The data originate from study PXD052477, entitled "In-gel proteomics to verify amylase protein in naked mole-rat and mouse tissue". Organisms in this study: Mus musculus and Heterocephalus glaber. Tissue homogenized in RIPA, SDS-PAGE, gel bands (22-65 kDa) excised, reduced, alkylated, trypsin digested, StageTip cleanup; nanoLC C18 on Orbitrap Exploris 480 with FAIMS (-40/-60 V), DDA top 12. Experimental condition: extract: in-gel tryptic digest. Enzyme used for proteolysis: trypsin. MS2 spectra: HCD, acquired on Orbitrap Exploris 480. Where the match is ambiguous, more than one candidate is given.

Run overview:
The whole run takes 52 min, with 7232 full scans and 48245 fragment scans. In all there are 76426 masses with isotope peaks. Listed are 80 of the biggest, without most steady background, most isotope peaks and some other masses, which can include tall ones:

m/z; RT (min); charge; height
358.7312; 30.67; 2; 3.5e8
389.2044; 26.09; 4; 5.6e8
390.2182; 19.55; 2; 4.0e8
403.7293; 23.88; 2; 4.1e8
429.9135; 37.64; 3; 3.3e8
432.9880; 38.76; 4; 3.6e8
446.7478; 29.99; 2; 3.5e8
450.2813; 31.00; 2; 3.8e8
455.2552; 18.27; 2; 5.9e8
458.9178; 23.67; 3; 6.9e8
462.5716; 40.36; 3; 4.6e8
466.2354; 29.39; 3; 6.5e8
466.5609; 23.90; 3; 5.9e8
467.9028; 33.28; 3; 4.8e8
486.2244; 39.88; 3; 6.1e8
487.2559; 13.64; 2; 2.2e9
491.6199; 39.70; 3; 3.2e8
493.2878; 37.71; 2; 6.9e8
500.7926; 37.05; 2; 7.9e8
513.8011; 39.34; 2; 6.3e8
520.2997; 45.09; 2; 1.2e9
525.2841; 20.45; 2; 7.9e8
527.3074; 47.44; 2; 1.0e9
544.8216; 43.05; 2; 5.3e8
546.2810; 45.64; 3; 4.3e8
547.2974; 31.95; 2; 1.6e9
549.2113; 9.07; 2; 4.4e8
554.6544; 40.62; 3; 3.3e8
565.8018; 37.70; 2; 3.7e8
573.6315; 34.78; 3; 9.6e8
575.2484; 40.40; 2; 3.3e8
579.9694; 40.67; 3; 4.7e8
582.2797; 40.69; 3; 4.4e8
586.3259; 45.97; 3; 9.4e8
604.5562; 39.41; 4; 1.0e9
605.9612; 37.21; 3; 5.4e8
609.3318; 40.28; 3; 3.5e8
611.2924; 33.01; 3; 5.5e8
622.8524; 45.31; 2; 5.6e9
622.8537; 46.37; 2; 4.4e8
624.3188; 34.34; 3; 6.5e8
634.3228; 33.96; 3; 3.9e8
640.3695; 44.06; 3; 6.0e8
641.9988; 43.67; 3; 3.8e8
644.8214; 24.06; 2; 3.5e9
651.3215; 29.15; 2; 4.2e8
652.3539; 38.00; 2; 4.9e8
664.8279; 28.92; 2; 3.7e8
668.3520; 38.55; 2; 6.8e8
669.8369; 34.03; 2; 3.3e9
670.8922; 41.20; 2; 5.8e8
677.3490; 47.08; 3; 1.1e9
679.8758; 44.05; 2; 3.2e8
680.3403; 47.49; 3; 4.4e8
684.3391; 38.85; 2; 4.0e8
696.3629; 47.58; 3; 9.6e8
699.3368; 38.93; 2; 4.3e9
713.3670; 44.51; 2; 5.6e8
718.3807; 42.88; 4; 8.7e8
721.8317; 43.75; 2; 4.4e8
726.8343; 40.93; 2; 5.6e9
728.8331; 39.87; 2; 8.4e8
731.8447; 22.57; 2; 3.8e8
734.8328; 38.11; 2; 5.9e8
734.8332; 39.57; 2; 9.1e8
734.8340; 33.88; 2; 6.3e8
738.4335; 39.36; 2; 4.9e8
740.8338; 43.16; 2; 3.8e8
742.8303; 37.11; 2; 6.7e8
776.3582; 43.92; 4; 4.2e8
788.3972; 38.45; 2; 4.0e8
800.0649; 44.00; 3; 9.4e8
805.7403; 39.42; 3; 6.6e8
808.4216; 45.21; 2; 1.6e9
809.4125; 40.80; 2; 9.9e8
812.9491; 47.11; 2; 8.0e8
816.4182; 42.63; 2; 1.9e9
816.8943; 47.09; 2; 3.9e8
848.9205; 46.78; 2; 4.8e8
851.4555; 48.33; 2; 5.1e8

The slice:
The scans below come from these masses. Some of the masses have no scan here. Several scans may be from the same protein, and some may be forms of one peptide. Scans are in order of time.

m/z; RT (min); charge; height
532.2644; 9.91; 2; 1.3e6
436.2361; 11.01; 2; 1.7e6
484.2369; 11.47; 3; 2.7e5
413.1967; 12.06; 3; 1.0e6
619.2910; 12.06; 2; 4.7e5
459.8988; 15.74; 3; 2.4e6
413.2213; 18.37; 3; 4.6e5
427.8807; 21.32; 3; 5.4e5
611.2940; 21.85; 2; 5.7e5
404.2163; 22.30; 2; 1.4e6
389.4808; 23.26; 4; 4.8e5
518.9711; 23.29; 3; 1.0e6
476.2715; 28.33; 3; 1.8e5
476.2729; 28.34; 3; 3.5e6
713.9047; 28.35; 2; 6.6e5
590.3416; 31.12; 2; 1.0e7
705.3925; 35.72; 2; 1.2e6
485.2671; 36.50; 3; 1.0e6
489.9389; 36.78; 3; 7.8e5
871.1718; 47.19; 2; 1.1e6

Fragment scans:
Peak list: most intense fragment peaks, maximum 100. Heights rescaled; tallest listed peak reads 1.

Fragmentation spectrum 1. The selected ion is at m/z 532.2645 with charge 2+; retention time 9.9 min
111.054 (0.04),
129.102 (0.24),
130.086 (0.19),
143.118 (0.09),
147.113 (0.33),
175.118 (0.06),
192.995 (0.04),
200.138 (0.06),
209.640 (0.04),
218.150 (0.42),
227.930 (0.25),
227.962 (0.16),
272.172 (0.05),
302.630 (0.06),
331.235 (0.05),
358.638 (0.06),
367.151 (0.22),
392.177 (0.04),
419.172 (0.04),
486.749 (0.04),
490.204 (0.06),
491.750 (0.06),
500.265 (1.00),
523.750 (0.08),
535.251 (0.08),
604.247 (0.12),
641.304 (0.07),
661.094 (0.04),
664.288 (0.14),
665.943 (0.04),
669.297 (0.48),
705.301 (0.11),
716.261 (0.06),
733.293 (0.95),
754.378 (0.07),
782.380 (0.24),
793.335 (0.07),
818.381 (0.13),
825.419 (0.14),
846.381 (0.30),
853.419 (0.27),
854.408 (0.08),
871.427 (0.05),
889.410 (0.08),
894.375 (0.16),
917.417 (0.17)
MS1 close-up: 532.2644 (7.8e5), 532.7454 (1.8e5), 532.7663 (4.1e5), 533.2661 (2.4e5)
Match: RDM[Oxidation]ANEIAK - very likely
Peak assignments:
- y1-H2O, 129.102
- y1-NH3, 130.086
- y1, 147.113
- y2-H2O, 200.138
- y2, 218.150
- b5 2+, 302.630
- y3, 331.235
- b6-NH3 2+, 358.638
- b6 2+, 367.151
- b3, 419.172
- b4, 490.204
- precursor-CH4SO 2+, 500.265
- precursor-NH3 2+, 523.750
- b5, 604.247
- b6-CH4SO, 669.297
- a6, 705.301
- b6-NH3, 716.261
- b6, 733.293
- b7-CH4SO, 782.380
- a7, 818.381
- b7, 846.381
- b8-CH4SO, 853.419
- y8-H2O, 889.410
- b8, 917.417

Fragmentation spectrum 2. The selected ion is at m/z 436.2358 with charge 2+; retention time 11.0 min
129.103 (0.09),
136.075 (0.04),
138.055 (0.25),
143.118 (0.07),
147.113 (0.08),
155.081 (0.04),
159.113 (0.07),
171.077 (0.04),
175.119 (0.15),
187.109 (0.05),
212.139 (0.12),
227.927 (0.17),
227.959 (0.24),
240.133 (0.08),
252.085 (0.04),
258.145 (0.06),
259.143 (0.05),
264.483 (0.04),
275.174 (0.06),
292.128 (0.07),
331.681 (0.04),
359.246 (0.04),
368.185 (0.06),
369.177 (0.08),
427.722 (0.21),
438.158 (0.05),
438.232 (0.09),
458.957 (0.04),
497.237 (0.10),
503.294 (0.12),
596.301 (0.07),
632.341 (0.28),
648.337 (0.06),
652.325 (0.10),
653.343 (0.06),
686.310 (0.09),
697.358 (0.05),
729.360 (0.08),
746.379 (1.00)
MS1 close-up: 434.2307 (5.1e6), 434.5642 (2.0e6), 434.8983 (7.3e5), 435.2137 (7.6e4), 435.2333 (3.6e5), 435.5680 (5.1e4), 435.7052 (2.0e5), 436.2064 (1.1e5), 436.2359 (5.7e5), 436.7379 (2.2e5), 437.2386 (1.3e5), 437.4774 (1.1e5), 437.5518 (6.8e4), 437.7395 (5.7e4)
Match: [Gln->pyro-Glu]-QKEGSLAR - toss-up
Peak assignments:
- y1, 175.119
- a2, 212.139
- b2, 240.133
- int(GSL), 258.145
- y3, 359.246
- b3, 369.177
- precursor-NH3 2+, 427.722
- y5, 503.294
- y6, 632.341
- b7, 697.358

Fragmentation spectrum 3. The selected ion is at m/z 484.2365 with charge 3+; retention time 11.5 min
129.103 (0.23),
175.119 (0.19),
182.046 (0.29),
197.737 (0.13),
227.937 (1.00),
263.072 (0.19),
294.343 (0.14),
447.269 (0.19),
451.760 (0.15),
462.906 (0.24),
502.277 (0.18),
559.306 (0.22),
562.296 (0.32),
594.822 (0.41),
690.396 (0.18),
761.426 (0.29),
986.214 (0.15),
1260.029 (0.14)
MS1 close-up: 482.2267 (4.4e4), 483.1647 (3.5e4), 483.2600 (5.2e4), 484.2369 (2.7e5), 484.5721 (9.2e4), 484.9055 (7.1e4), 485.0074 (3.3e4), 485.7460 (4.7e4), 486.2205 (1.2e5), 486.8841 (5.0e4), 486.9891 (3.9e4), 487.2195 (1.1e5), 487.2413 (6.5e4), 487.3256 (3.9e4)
Match: DM[Oxidation]ANEIAKDSKGR - near certain
Peak assignments:
- y1, 175.119
- b2, 263.072
- y4, 447.269
- precursor-CH4SO 3+, 462.906
- y9 2+, 502.277
- y10 2+, 559.306
- y5, 562.296
- y11 2+, 594.822
- y6, 690.396
- y7, 761.426

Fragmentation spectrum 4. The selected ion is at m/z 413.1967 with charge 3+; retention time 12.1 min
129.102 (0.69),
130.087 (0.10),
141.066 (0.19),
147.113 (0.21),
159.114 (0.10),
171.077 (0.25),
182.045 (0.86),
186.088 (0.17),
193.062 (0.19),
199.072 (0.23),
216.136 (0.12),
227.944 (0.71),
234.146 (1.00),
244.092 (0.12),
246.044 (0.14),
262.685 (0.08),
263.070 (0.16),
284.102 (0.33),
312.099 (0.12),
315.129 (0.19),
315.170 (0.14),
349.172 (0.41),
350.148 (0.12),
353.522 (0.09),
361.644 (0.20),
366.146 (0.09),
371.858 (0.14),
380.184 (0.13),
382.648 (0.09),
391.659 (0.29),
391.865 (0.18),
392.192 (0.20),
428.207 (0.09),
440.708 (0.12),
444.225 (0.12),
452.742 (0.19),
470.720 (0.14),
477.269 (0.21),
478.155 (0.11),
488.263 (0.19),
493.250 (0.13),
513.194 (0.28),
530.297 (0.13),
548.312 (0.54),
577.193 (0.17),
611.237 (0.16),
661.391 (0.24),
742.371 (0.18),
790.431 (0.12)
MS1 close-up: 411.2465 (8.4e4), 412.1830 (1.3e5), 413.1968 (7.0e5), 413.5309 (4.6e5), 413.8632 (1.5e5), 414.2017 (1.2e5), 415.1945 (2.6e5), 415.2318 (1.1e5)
Compared with scan 3, the neutral mass is about 213.12 Da lighter. Recurring here: that scan's b2. Shifted by that mass, divided by the ion's charge: that scan's y4 to 234.146 (y2 here), y5 to 349.172 (y3 here), y6 to 477.269 (y4 here), y7 to 548.312 (y5 here), y10 2+ to 452.742 (y8 2+ here).
Match: DM[Oxidation]ANEIAKDSK - near certain
Peak assignments:
- y1-H2O, 129.102
- y1-NH3, 130.087
- y1, 147.113
- b2-CH4SO, 199.072
- y2-H2O, 216.136
- y2, 234.146
- b2, 263.070
- int(ANE), 315.129
- int(AKD), 315.170
- y3, 349.172
- precursor-CH4SO 3+, 391.865
- y8-NH3 2+, 444.225
- y8 2+, 452.742
- y4, 477.269
- y9 2+, 488.263
- b5-CH4SO, 513.194
- y5-H2O, 530.297
- y5, 548.312
- b5, 577.193
- y6, 661.391
- y7, 790.431

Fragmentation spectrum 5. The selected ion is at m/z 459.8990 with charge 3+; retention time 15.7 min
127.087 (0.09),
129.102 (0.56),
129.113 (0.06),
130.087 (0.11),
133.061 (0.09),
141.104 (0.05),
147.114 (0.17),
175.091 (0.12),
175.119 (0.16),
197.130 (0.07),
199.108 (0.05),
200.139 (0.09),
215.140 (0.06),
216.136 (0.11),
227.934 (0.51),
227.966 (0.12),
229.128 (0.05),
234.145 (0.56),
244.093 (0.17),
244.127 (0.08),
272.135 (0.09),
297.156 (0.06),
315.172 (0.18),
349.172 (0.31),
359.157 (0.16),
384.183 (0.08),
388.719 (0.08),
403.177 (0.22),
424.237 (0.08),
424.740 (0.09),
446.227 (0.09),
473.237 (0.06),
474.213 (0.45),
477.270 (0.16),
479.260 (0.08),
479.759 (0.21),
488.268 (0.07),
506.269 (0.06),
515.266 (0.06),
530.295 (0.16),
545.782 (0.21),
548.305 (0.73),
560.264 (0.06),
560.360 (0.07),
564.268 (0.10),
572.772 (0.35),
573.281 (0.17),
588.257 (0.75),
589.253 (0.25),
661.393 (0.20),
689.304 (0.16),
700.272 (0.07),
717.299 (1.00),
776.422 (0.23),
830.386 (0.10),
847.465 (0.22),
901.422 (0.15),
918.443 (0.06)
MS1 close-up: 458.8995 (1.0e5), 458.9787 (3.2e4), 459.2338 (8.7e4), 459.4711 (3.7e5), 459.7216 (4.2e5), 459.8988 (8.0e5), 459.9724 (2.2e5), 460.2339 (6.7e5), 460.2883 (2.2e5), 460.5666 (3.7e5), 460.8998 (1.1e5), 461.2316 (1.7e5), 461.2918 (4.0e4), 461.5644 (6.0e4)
Compared with scan 4, the neutral mass is about 140.11 Da heavier. Recurring here: scan 4's y1, y2, y3, y4, y5, y6 and y9 2+. Moved by the same mass: that scan's b2 to 403.177 (b3 here), b5 to 717.299 (b6 here).
Match: RDMANEIAKDSK - near certain
Peak assignments:
- y1-H2O, 129.102
- a1, 129.113
- y1-NH3, 130.087
- y1, 147.114
- y3 2+, 175.091
- int(AK), 200.139
- y2-H2O, 216.136
- y2, 234.145
- int(NE), 244.093
- b2, 272.135
- y3, 349.172
- b6 2+, 359.157
- b3, 403.177
- b4, 474.213
- y4, 477.270
- y9-H2O 2+, 479.260
- y9 2+, 488.268
- b9 2+, 515.266
- y5-H2O, 530.295
- y5, 548.305
- a5, 560.264
- b10-NH3 2+, 564.268
- b10 2+, 572.772
- b5, 588.257
- y6, 661.393
- a6, 689.304
- b6-NH3, 700.272
- b6, 717.299
- b7, 830.386
- b8, 901.422

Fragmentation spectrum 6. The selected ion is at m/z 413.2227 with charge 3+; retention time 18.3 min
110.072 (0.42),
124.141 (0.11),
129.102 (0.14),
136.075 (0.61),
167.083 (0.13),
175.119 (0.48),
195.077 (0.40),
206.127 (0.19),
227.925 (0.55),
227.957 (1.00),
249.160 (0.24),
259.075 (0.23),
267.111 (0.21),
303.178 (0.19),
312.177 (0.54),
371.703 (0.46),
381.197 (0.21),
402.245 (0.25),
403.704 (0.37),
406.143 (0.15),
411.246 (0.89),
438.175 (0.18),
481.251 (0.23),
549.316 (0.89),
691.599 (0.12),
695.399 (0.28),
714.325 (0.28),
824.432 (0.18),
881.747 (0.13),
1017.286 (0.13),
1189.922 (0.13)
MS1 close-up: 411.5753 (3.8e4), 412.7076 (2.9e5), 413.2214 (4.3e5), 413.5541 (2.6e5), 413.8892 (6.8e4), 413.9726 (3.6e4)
Match: YLHENGIVHR - very likely
Peak assignments:
- immonium H, 110.072
- immonium Y, 136.075
- y1, 175.119
- y3 2+, 206.127
- a2, 249.160
- int(HE), 267.111
- y2, 312.177
- y3, 411.246
- int(HENG), 438.175
- y8 2+, 481.251
- y6, 695.399
- b6, 714.325
- y7, 824.432

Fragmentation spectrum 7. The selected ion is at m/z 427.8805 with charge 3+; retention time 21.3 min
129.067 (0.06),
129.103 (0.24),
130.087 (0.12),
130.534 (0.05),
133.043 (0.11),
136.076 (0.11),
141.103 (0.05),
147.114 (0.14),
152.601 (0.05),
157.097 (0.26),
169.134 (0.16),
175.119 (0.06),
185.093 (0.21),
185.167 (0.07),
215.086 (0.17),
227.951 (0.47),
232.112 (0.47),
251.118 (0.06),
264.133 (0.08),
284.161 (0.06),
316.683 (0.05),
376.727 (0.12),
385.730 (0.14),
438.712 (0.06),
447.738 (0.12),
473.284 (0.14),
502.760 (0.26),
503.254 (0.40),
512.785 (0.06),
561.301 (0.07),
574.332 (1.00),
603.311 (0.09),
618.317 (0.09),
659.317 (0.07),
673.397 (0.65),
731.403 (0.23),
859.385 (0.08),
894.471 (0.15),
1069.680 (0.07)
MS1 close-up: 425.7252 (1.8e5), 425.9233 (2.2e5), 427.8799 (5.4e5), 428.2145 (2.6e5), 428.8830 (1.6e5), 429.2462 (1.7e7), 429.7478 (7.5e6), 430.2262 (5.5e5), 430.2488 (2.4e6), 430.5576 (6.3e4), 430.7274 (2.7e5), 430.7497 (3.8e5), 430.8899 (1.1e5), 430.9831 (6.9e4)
Match: C[Carbamidomethyl]VQYLDRAEK - very likely
Peak assignments:
- y1-H2O, 129.103
- y1-NH3, 130.087
- a1, 133.043
- immonium Y, 136.076
- y1, 147.114
- a2, 232.112
- y7 2+, 447.738
- y8-H2O 2+, 502.760
- y8-NH3 2+, 503.254
- y9 2+, 561.301
- y5, 618.317
- y6, 731.403
- y7, 894.471

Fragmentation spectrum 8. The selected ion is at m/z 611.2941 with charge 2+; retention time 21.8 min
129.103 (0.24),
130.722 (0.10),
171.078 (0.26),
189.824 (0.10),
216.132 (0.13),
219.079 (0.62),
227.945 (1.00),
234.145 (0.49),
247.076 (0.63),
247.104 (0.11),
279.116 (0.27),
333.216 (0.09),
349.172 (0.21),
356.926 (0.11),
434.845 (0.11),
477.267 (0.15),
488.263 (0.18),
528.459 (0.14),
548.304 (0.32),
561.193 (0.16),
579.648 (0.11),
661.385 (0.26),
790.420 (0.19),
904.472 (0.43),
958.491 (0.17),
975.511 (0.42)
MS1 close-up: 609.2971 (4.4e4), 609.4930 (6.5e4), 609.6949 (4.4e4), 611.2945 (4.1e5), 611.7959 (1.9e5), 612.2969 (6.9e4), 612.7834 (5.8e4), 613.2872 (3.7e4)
Relative to scan 4, this peptide measures about 15.99 Da lighter. Shared peaks include that scan's y2, y3, y4, y5, y6 and y9 2+. Moved by the same mass: that scan's b2 to 247.076, b5 to 561.193.
Match: DMANEIAKDSK - near certain
Peak assignments:
- y1-H2O, 129.103
- y2-H2O, 216.132
- a2, 219.079
- y2, 234.145
- b2, 247.076
- y3, 349.172
- y4, 477.267
- y9 2+, 488.263
- y5, 548.304
- b5, 561.193
- y6, 661.385
- y8, 904.472
- y9-NH3, 958.491
- y9, 975.511

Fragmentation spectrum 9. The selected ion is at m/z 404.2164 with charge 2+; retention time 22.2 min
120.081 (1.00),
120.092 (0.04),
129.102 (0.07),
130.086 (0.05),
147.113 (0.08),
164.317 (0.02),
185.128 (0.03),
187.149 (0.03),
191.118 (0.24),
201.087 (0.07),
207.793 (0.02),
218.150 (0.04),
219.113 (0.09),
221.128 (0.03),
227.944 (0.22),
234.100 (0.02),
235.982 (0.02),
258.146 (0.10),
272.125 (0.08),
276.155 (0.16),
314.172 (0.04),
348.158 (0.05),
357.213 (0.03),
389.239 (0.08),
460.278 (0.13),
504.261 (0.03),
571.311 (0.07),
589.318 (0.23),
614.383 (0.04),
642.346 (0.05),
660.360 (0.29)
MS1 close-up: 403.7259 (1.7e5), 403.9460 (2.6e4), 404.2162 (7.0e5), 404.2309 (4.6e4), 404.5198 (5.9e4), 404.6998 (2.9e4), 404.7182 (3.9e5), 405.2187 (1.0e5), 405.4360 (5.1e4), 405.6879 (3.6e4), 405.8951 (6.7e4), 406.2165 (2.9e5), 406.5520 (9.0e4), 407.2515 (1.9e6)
Match: FAEALKE - near certain
Peak assignments:
- immonium F, 120.081
- int(AL), 185.128
- a2, 191.118
- int(AE), 201.087
- b2, 219.113
- y2-H2O, 258.146
- int(AEA), 272.125
- y2, 276.155
- int(EAL), 314.172
- b3, 348.158
- y3, 389.239
- y4, 460.278
- y5-H2O, 571.311
- y5, 589.318
- y6-H2O, 642.346

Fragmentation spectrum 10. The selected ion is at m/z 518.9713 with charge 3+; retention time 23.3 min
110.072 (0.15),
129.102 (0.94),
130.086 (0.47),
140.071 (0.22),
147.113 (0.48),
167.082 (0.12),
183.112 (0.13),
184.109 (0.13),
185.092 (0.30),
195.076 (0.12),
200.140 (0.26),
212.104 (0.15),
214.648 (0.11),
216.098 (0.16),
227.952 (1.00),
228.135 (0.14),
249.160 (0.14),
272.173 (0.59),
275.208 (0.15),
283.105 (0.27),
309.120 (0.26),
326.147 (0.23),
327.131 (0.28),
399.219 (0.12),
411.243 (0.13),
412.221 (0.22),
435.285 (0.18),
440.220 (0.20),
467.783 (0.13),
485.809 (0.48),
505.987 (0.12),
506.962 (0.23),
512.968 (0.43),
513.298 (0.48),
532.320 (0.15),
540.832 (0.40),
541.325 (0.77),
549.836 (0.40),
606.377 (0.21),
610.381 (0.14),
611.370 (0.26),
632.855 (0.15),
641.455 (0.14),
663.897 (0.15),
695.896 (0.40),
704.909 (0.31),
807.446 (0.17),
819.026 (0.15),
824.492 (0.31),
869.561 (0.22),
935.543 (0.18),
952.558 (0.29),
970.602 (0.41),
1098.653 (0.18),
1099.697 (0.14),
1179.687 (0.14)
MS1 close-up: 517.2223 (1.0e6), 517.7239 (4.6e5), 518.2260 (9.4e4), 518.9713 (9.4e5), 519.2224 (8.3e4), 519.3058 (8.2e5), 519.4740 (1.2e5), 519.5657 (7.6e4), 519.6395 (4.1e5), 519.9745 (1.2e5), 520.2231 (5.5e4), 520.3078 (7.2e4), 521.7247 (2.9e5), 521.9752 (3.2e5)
Match: QTNIQTLDRPIKK - near certain
Peak assignments:
- y1-H2O, 129.102
- y1-NH3, 130.086
- y1, 147.113
- int(NI-CO), 200.140
- b2-H2O, 212.104
- int(TN), 216.098
- int(NI), 228.135
- y2, 275.208
- b3-H2O, 326.147
- b3-NH3, 327.131
- y7 2+, 435.285
- b4-NH3, 440.220
- y8 2+, 485.809
- precursor-H2O 3+, 512.968
- precursor-NH3 3+, 513.298
- y9-H2O 2+, 540.832
- y9-NH3 2+, 541.325
- y9 2+, 549.836
- y10 2+, 606.377
- y5, 641.455
- b12-H2O 2+, 695.896
- b12 2+, 704.909
- y7, 869.561
- y8, 970.602
- y9, 1098.653

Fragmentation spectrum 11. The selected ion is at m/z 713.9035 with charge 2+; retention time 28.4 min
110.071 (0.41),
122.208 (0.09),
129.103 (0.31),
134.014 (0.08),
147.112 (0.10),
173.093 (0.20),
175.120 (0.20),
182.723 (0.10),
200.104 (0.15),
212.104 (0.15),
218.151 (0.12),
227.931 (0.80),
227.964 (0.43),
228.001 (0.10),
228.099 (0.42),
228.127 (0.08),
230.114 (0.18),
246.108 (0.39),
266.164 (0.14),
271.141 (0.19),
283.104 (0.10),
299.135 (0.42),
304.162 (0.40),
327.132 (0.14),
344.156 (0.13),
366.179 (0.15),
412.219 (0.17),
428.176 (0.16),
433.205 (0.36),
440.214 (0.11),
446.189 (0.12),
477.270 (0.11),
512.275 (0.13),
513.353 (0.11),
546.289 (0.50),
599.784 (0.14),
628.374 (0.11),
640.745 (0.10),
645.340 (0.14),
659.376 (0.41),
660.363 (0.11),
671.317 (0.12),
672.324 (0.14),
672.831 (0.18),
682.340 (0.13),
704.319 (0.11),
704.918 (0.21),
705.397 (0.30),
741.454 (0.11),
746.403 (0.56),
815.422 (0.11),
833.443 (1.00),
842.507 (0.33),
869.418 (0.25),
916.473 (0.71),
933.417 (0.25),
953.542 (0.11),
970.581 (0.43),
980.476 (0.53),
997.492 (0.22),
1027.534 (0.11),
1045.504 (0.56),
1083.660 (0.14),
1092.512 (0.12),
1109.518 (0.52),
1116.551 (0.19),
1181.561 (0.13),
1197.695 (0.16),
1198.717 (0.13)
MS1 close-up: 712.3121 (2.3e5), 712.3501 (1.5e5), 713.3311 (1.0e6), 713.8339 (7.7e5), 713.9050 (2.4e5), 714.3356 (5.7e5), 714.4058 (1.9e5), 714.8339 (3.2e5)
Relative to scan 10, the neutral mass is about 128.10 Da lighter. Shared peaks include that scan's y1. Shifted by that mass: that scan's y5 to 513.353 (y4 here), y7 to 741.454 (y6 here), y8 to 842.507 (y7 here).
Match: QTNIQTLDRPIK - near certain
Peak assignments:
- y1-H2O, 129.103
- y1, 147.112
- b2-H2O, 212.104
- b2, 230.114
- b3-NH3, 327.132
- b3, 344.156
- b4-NH3, 440.214
- y8-NH3 2+, 477.270
- y4, 513.353
- y5, 628.374
- precursor-NH3 2+, 705.397
- y6, 741.454
- y7, 842.507
- y8-NH3, 953.542
- y8, 970.581
- y9, 1083.660
- y10, 1197.695
Probable co-eluting peptide: SGTAEM[Oxidation]SSILEER, charge 2, m/z 713.33; its peaks: y1 175.120, b3 246.108, y2 304.162, y3 433.205, b5 446.189, y4 546.289, y5 659.376, y6 746.403, y8 980.476, y9 1109.518

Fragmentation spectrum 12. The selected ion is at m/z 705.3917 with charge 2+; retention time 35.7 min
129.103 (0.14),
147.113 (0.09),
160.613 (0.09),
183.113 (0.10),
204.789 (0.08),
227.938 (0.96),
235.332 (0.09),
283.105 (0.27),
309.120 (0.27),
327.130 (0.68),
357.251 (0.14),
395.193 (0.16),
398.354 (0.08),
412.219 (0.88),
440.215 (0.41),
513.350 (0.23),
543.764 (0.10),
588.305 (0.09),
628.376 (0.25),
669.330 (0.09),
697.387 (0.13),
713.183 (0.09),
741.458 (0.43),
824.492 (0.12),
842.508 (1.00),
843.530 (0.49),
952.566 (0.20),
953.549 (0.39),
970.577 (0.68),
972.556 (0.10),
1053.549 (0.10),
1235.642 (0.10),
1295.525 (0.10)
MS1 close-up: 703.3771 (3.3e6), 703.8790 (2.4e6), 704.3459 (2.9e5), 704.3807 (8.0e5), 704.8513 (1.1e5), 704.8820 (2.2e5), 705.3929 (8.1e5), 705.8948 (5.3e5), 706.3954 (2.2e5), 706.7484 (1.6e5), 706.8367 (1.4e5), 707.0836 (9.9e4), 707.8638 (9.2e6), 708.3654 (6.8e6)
Against scan 11, this peptide measures about 17.02 Da lighter. Shared peaks include that scan's y1, y4, y5, y6, y7 and y8. Moved by the same mass: scan 11's b3 to 327.130.
Match: [Gln->pyro-Glu]-QTNIQTLDRPIK - near certain
Peak assignments:
- y1-H2O, 129.103
- y1, 147.113
- b3-H2O, 309.120
- b3, 327.130
- y3, 357.251
- a4, 412.219
- b4, 440.215
- y4, 513.350
- y5, 628.376
- b6, 669.330
- y6, 741.458
- y7-H2O, 824.492
- y7, 842.508
- y8-H2O, 952.566
- y8-NH3, 953.549
- y8, 970.577
- b9, 1053.549

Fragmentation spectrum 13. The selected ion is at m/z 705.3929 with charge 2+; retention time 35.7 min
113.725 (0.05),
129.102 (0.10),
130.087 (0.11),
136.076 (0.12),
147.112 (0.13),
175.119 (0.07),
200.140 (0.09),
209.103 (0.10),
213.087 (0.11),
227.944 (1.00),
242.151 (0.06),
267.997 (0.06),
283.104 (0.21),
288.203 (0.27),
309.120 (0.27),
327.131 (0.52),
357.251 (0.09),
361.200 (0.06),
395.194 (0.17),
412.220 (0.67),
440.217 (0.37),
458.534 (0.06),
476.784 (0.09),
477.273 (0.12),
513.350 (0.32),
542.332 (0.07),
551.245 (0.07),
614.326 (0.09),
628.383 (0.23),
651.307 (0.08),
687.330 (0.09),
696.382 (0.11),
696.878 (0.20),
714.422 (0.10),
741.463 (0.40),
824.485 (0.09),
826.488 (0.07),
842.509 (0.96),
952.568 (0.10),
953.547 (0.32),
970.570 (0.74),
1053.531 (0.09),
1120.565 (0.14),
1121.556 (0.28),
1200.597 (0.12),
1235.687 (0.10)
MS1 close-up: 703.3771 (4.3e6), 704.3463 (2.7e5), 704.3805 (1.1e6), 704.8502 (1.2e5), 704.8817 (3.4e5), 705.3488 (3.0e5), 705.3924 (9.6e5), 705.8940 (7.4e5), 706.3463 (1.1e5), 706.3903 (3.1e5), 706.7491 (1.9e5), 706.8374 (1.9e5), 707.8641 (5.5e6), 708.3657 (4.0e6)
Same precursor as scan 12 and at about the same time. Shared peaks include that scan's b9, y1, y3, y4, y5, y6, y7 and y8.
Match: [Gln->pyro-Glu]-QTNIQTLDRPIK - near certain
Peak assignments:
- y1-H2O, 129.102
- y1-NH3, 130.087
- y1, 147.112
- b2, 213.087
- int(IQ), 242.151
- b3-H2O, 309.120
- b3, 327.131
- y3, 357.251
- a4, 412.220
- b4, 440.217
- y8-H2O 2+, 476.784
- y8-NH3 2+, 477.273
- y4, 513.350
- y9 2+, 542.332
- b5-NH3, 551.245
- y5, 628.383
- b6-H2O, 651.307
- precursor-H2O 2+, 696.382
- precursor-NH3 2+, 696.878
- y6, 741.463
- y7, 842.509
- y8-H2O, 952.568
- y8-NH3, 953.547
- y8, 970.570
- b9, 1053.531

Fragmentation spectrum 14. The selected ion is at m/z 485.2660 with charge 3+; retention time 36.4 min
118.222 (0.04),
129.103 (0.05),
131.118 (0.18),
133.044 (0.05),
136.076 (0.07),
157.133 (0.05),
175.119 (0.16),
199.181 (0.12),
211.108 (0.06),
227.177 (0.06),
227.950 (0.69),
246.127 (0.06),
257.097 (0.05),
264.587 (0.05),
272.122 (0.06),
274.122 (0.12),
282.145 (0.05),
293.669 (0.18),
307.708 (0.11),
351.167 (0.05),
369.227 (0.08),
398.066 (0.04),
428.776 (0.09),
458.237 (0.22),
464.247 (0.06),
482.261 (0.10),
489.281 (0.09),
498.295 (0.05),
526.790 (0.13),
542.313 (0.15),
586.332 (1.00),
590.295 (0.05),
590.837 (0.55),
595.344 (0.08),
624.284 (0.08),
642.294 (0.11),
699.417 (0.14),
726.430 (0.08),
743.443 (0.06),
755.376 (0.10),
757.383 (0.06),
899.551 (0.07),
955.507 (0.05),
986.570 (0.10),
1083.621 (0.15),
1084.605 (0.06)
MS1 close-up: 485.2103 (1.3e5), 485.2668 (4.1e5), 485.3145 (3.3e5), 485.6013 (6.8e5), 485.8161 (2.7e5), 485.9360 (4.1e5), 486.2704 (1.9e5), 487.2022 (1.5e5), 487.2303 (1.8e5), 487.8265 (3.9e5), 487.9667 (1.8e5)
Match: IC[Carbamidomethyl]PPSSLLPADRK - near certain
Peak assignments:
- y1-H2O, 129.103
- immonium C(cam), 133.044
- int(LL-CO), 199.181
- int(LL), 227.177
- a2, 246.127
- int(PSS), 272.122
- b2, 274.122
- int(PPS), 282.145
- y5 2+, 293.669
- int(PPSSL), 482.261
- y4, 489.281
- int(PSSLL), 498.295
- y10 2+, 542.313
- y5, 586.332
- y11 2+, 590.837
- int(PPSSLL), 595.344
- b6-H2O, 624.284
- b6, 642.294
- y6, 699.417
- b7, 755.376
- y9, 986.570
- y10, 1083.621

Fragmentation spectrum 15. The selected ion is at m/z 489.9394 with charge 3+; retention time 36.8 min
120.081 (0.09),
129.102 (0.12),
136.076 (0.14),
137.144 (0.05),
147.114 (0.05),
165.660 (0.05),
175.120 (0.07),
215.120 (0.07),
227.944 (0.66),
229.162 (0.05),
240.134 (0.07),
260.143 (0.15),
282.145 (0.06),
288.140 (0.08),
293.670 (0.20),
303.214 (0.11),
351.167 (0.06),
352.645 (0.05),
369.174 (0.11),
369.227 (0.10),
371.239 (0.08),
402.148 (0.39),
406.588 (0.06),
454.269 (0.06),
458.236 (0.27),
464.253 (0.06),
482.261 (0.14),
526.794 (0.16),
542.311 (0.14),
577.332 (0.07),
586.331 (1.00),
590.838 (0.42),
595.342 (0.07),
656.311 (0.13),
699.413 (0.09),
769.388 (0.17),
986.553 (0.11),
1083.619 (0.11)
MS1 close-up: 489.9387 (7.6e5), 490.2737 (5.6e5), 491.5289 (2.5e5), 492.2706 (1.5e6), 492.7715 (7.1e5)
Compared with scan 14, this peptide measures about 14.02 Da heavier. The peaks in common include scan 14's y5, y5 2+, y6, y9, y10, y10 2+ and y11 2+. Moved by the same mass: that scan's b2 to 288.140, b6 to 656.311, b7 to 769.388.
Match: IC[Propionamide]PPSSLLPADRK - likely
Peak assignments:
- y1-H2O, 129.102
- y1, 147.114
- a2, 260.143
- int(PPS), 282.145
- b2, 288.140
- y5 2+, 293.670
- y2, 303.214
- int(PPSS), 369.174
- int(PPSSL), 482.261
- y10 2+, 542.311
- y5, 586.331
- y11 2+, 590.838
- int(PPSSLL), 595.342
- b6, 656.311
- y6, 699.413
- b7, 769.388
- y9, 986.553
- y10, 1083.619

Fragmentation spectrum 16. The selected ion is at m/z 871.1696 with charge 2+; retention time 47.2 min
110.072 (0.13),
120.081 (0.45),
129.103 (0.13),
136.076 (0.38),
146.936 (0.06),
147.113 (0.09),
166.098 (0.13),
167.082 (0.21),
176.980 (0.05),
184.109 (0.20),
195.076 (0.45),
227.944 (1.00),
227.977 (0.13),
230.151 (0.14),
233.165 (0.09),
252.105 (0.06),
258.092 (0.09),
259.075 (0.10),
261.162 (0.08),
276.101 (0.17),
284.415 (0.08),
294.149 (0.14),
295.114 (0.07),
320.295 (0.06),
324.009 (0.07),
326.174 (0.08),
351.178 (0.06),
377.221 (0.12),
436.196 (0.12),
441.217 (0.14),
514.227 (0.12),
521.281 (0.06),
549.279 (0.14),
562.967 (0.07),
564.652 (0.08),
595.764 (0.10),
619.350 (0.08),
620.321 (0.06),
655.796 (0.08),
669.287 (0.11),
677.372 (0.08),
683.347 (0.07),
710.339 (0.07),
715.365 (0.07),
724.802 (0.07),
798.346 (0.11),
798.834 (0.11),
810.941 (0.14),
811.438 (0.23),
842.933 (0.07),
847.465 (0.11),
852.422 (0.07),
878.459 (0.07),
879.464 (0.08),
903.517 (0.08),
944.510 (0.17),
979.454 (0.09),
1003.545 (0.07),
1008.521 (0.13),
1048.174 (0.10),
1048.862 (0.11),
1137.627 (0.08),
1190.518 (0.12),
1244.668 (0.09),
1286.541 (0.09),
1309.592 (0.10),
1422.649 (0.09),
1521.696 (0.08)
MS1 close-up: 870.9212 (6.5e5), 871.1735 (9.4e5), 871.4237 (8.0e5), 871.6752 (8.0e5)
Match: no reliable match

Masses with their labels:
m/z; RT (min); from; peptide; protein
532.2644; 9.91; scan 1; RDM[Oxidation]ANEIAK; Kctd16
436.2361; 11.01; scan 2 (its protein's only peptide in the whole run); [Gln->pyro-Glu]-QKEGSLAR (only a guess); Cdyl, if the peptide is right (rests on one peptide)
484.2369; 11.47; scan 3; DM[Oxidation]ANEIAKDSKGR; Kctd16
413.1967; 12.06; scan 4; DM[Oxidation]ANEIAKDSK; Kctd16
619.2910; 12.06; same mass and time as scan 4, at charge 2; DM[Oxidation]ANEIAKDSK; Kctd16
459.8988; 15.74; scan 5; RDMANEIAKDSK; Kctd16
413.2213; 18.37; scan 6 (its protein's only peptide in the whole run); YLHENGIVHR; Camk4 (or a close relative) (rests on one peptide)
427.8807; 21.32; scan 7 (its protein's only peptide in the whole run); C[Carbamidomethyl]VQYLDRAEK; Vps4a (rests on one peptide)
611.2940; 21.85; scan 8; DMANEIAKDSK; Kctd16
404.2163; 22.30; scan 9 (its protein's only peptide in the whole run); FAEALKE; Lmod2 (rests on one peptide)
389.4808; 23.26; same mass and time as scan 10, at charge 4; QTNIQTLDRPIKK; Kctd16
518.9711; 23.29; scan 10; QTNIQTLDRPIKK; Kctd16
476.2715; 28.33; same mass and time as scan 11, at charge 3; QTNIQTLDRPIK; Kctd16
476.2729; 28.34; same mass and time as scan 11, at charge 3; QTNIQTLDRPIK; Kctd16
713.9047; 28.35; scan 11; QTNIQTLDRPIK; Kctd16
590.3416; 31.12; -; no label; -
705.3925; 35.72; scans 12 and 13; [Gln->pyro-Glu]-QTNIQTLDRPIK; Kctd16
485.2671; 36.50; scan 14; IC[Carbamidomethyl]PPSSLLPADRK; Kctd16
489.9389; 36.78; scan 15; IC[Propionamide]PPSSLLPADRK (uncertain); Kctd16, if the peptide is right
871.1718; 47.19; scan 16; no label; -

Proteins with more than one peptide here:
- Scans 1, 3, 4, 5, 8, 10, 11, 12, 13 and 14: 7 peptides of BTB/POZ domain-containing protein KCTD16 (Kctd16, A0AAX6THF2, Heterocephalus glaber). These scans cover residues 59-72, 150-162 and 336-348 of its 428 residues. Scan 15 may belong here too.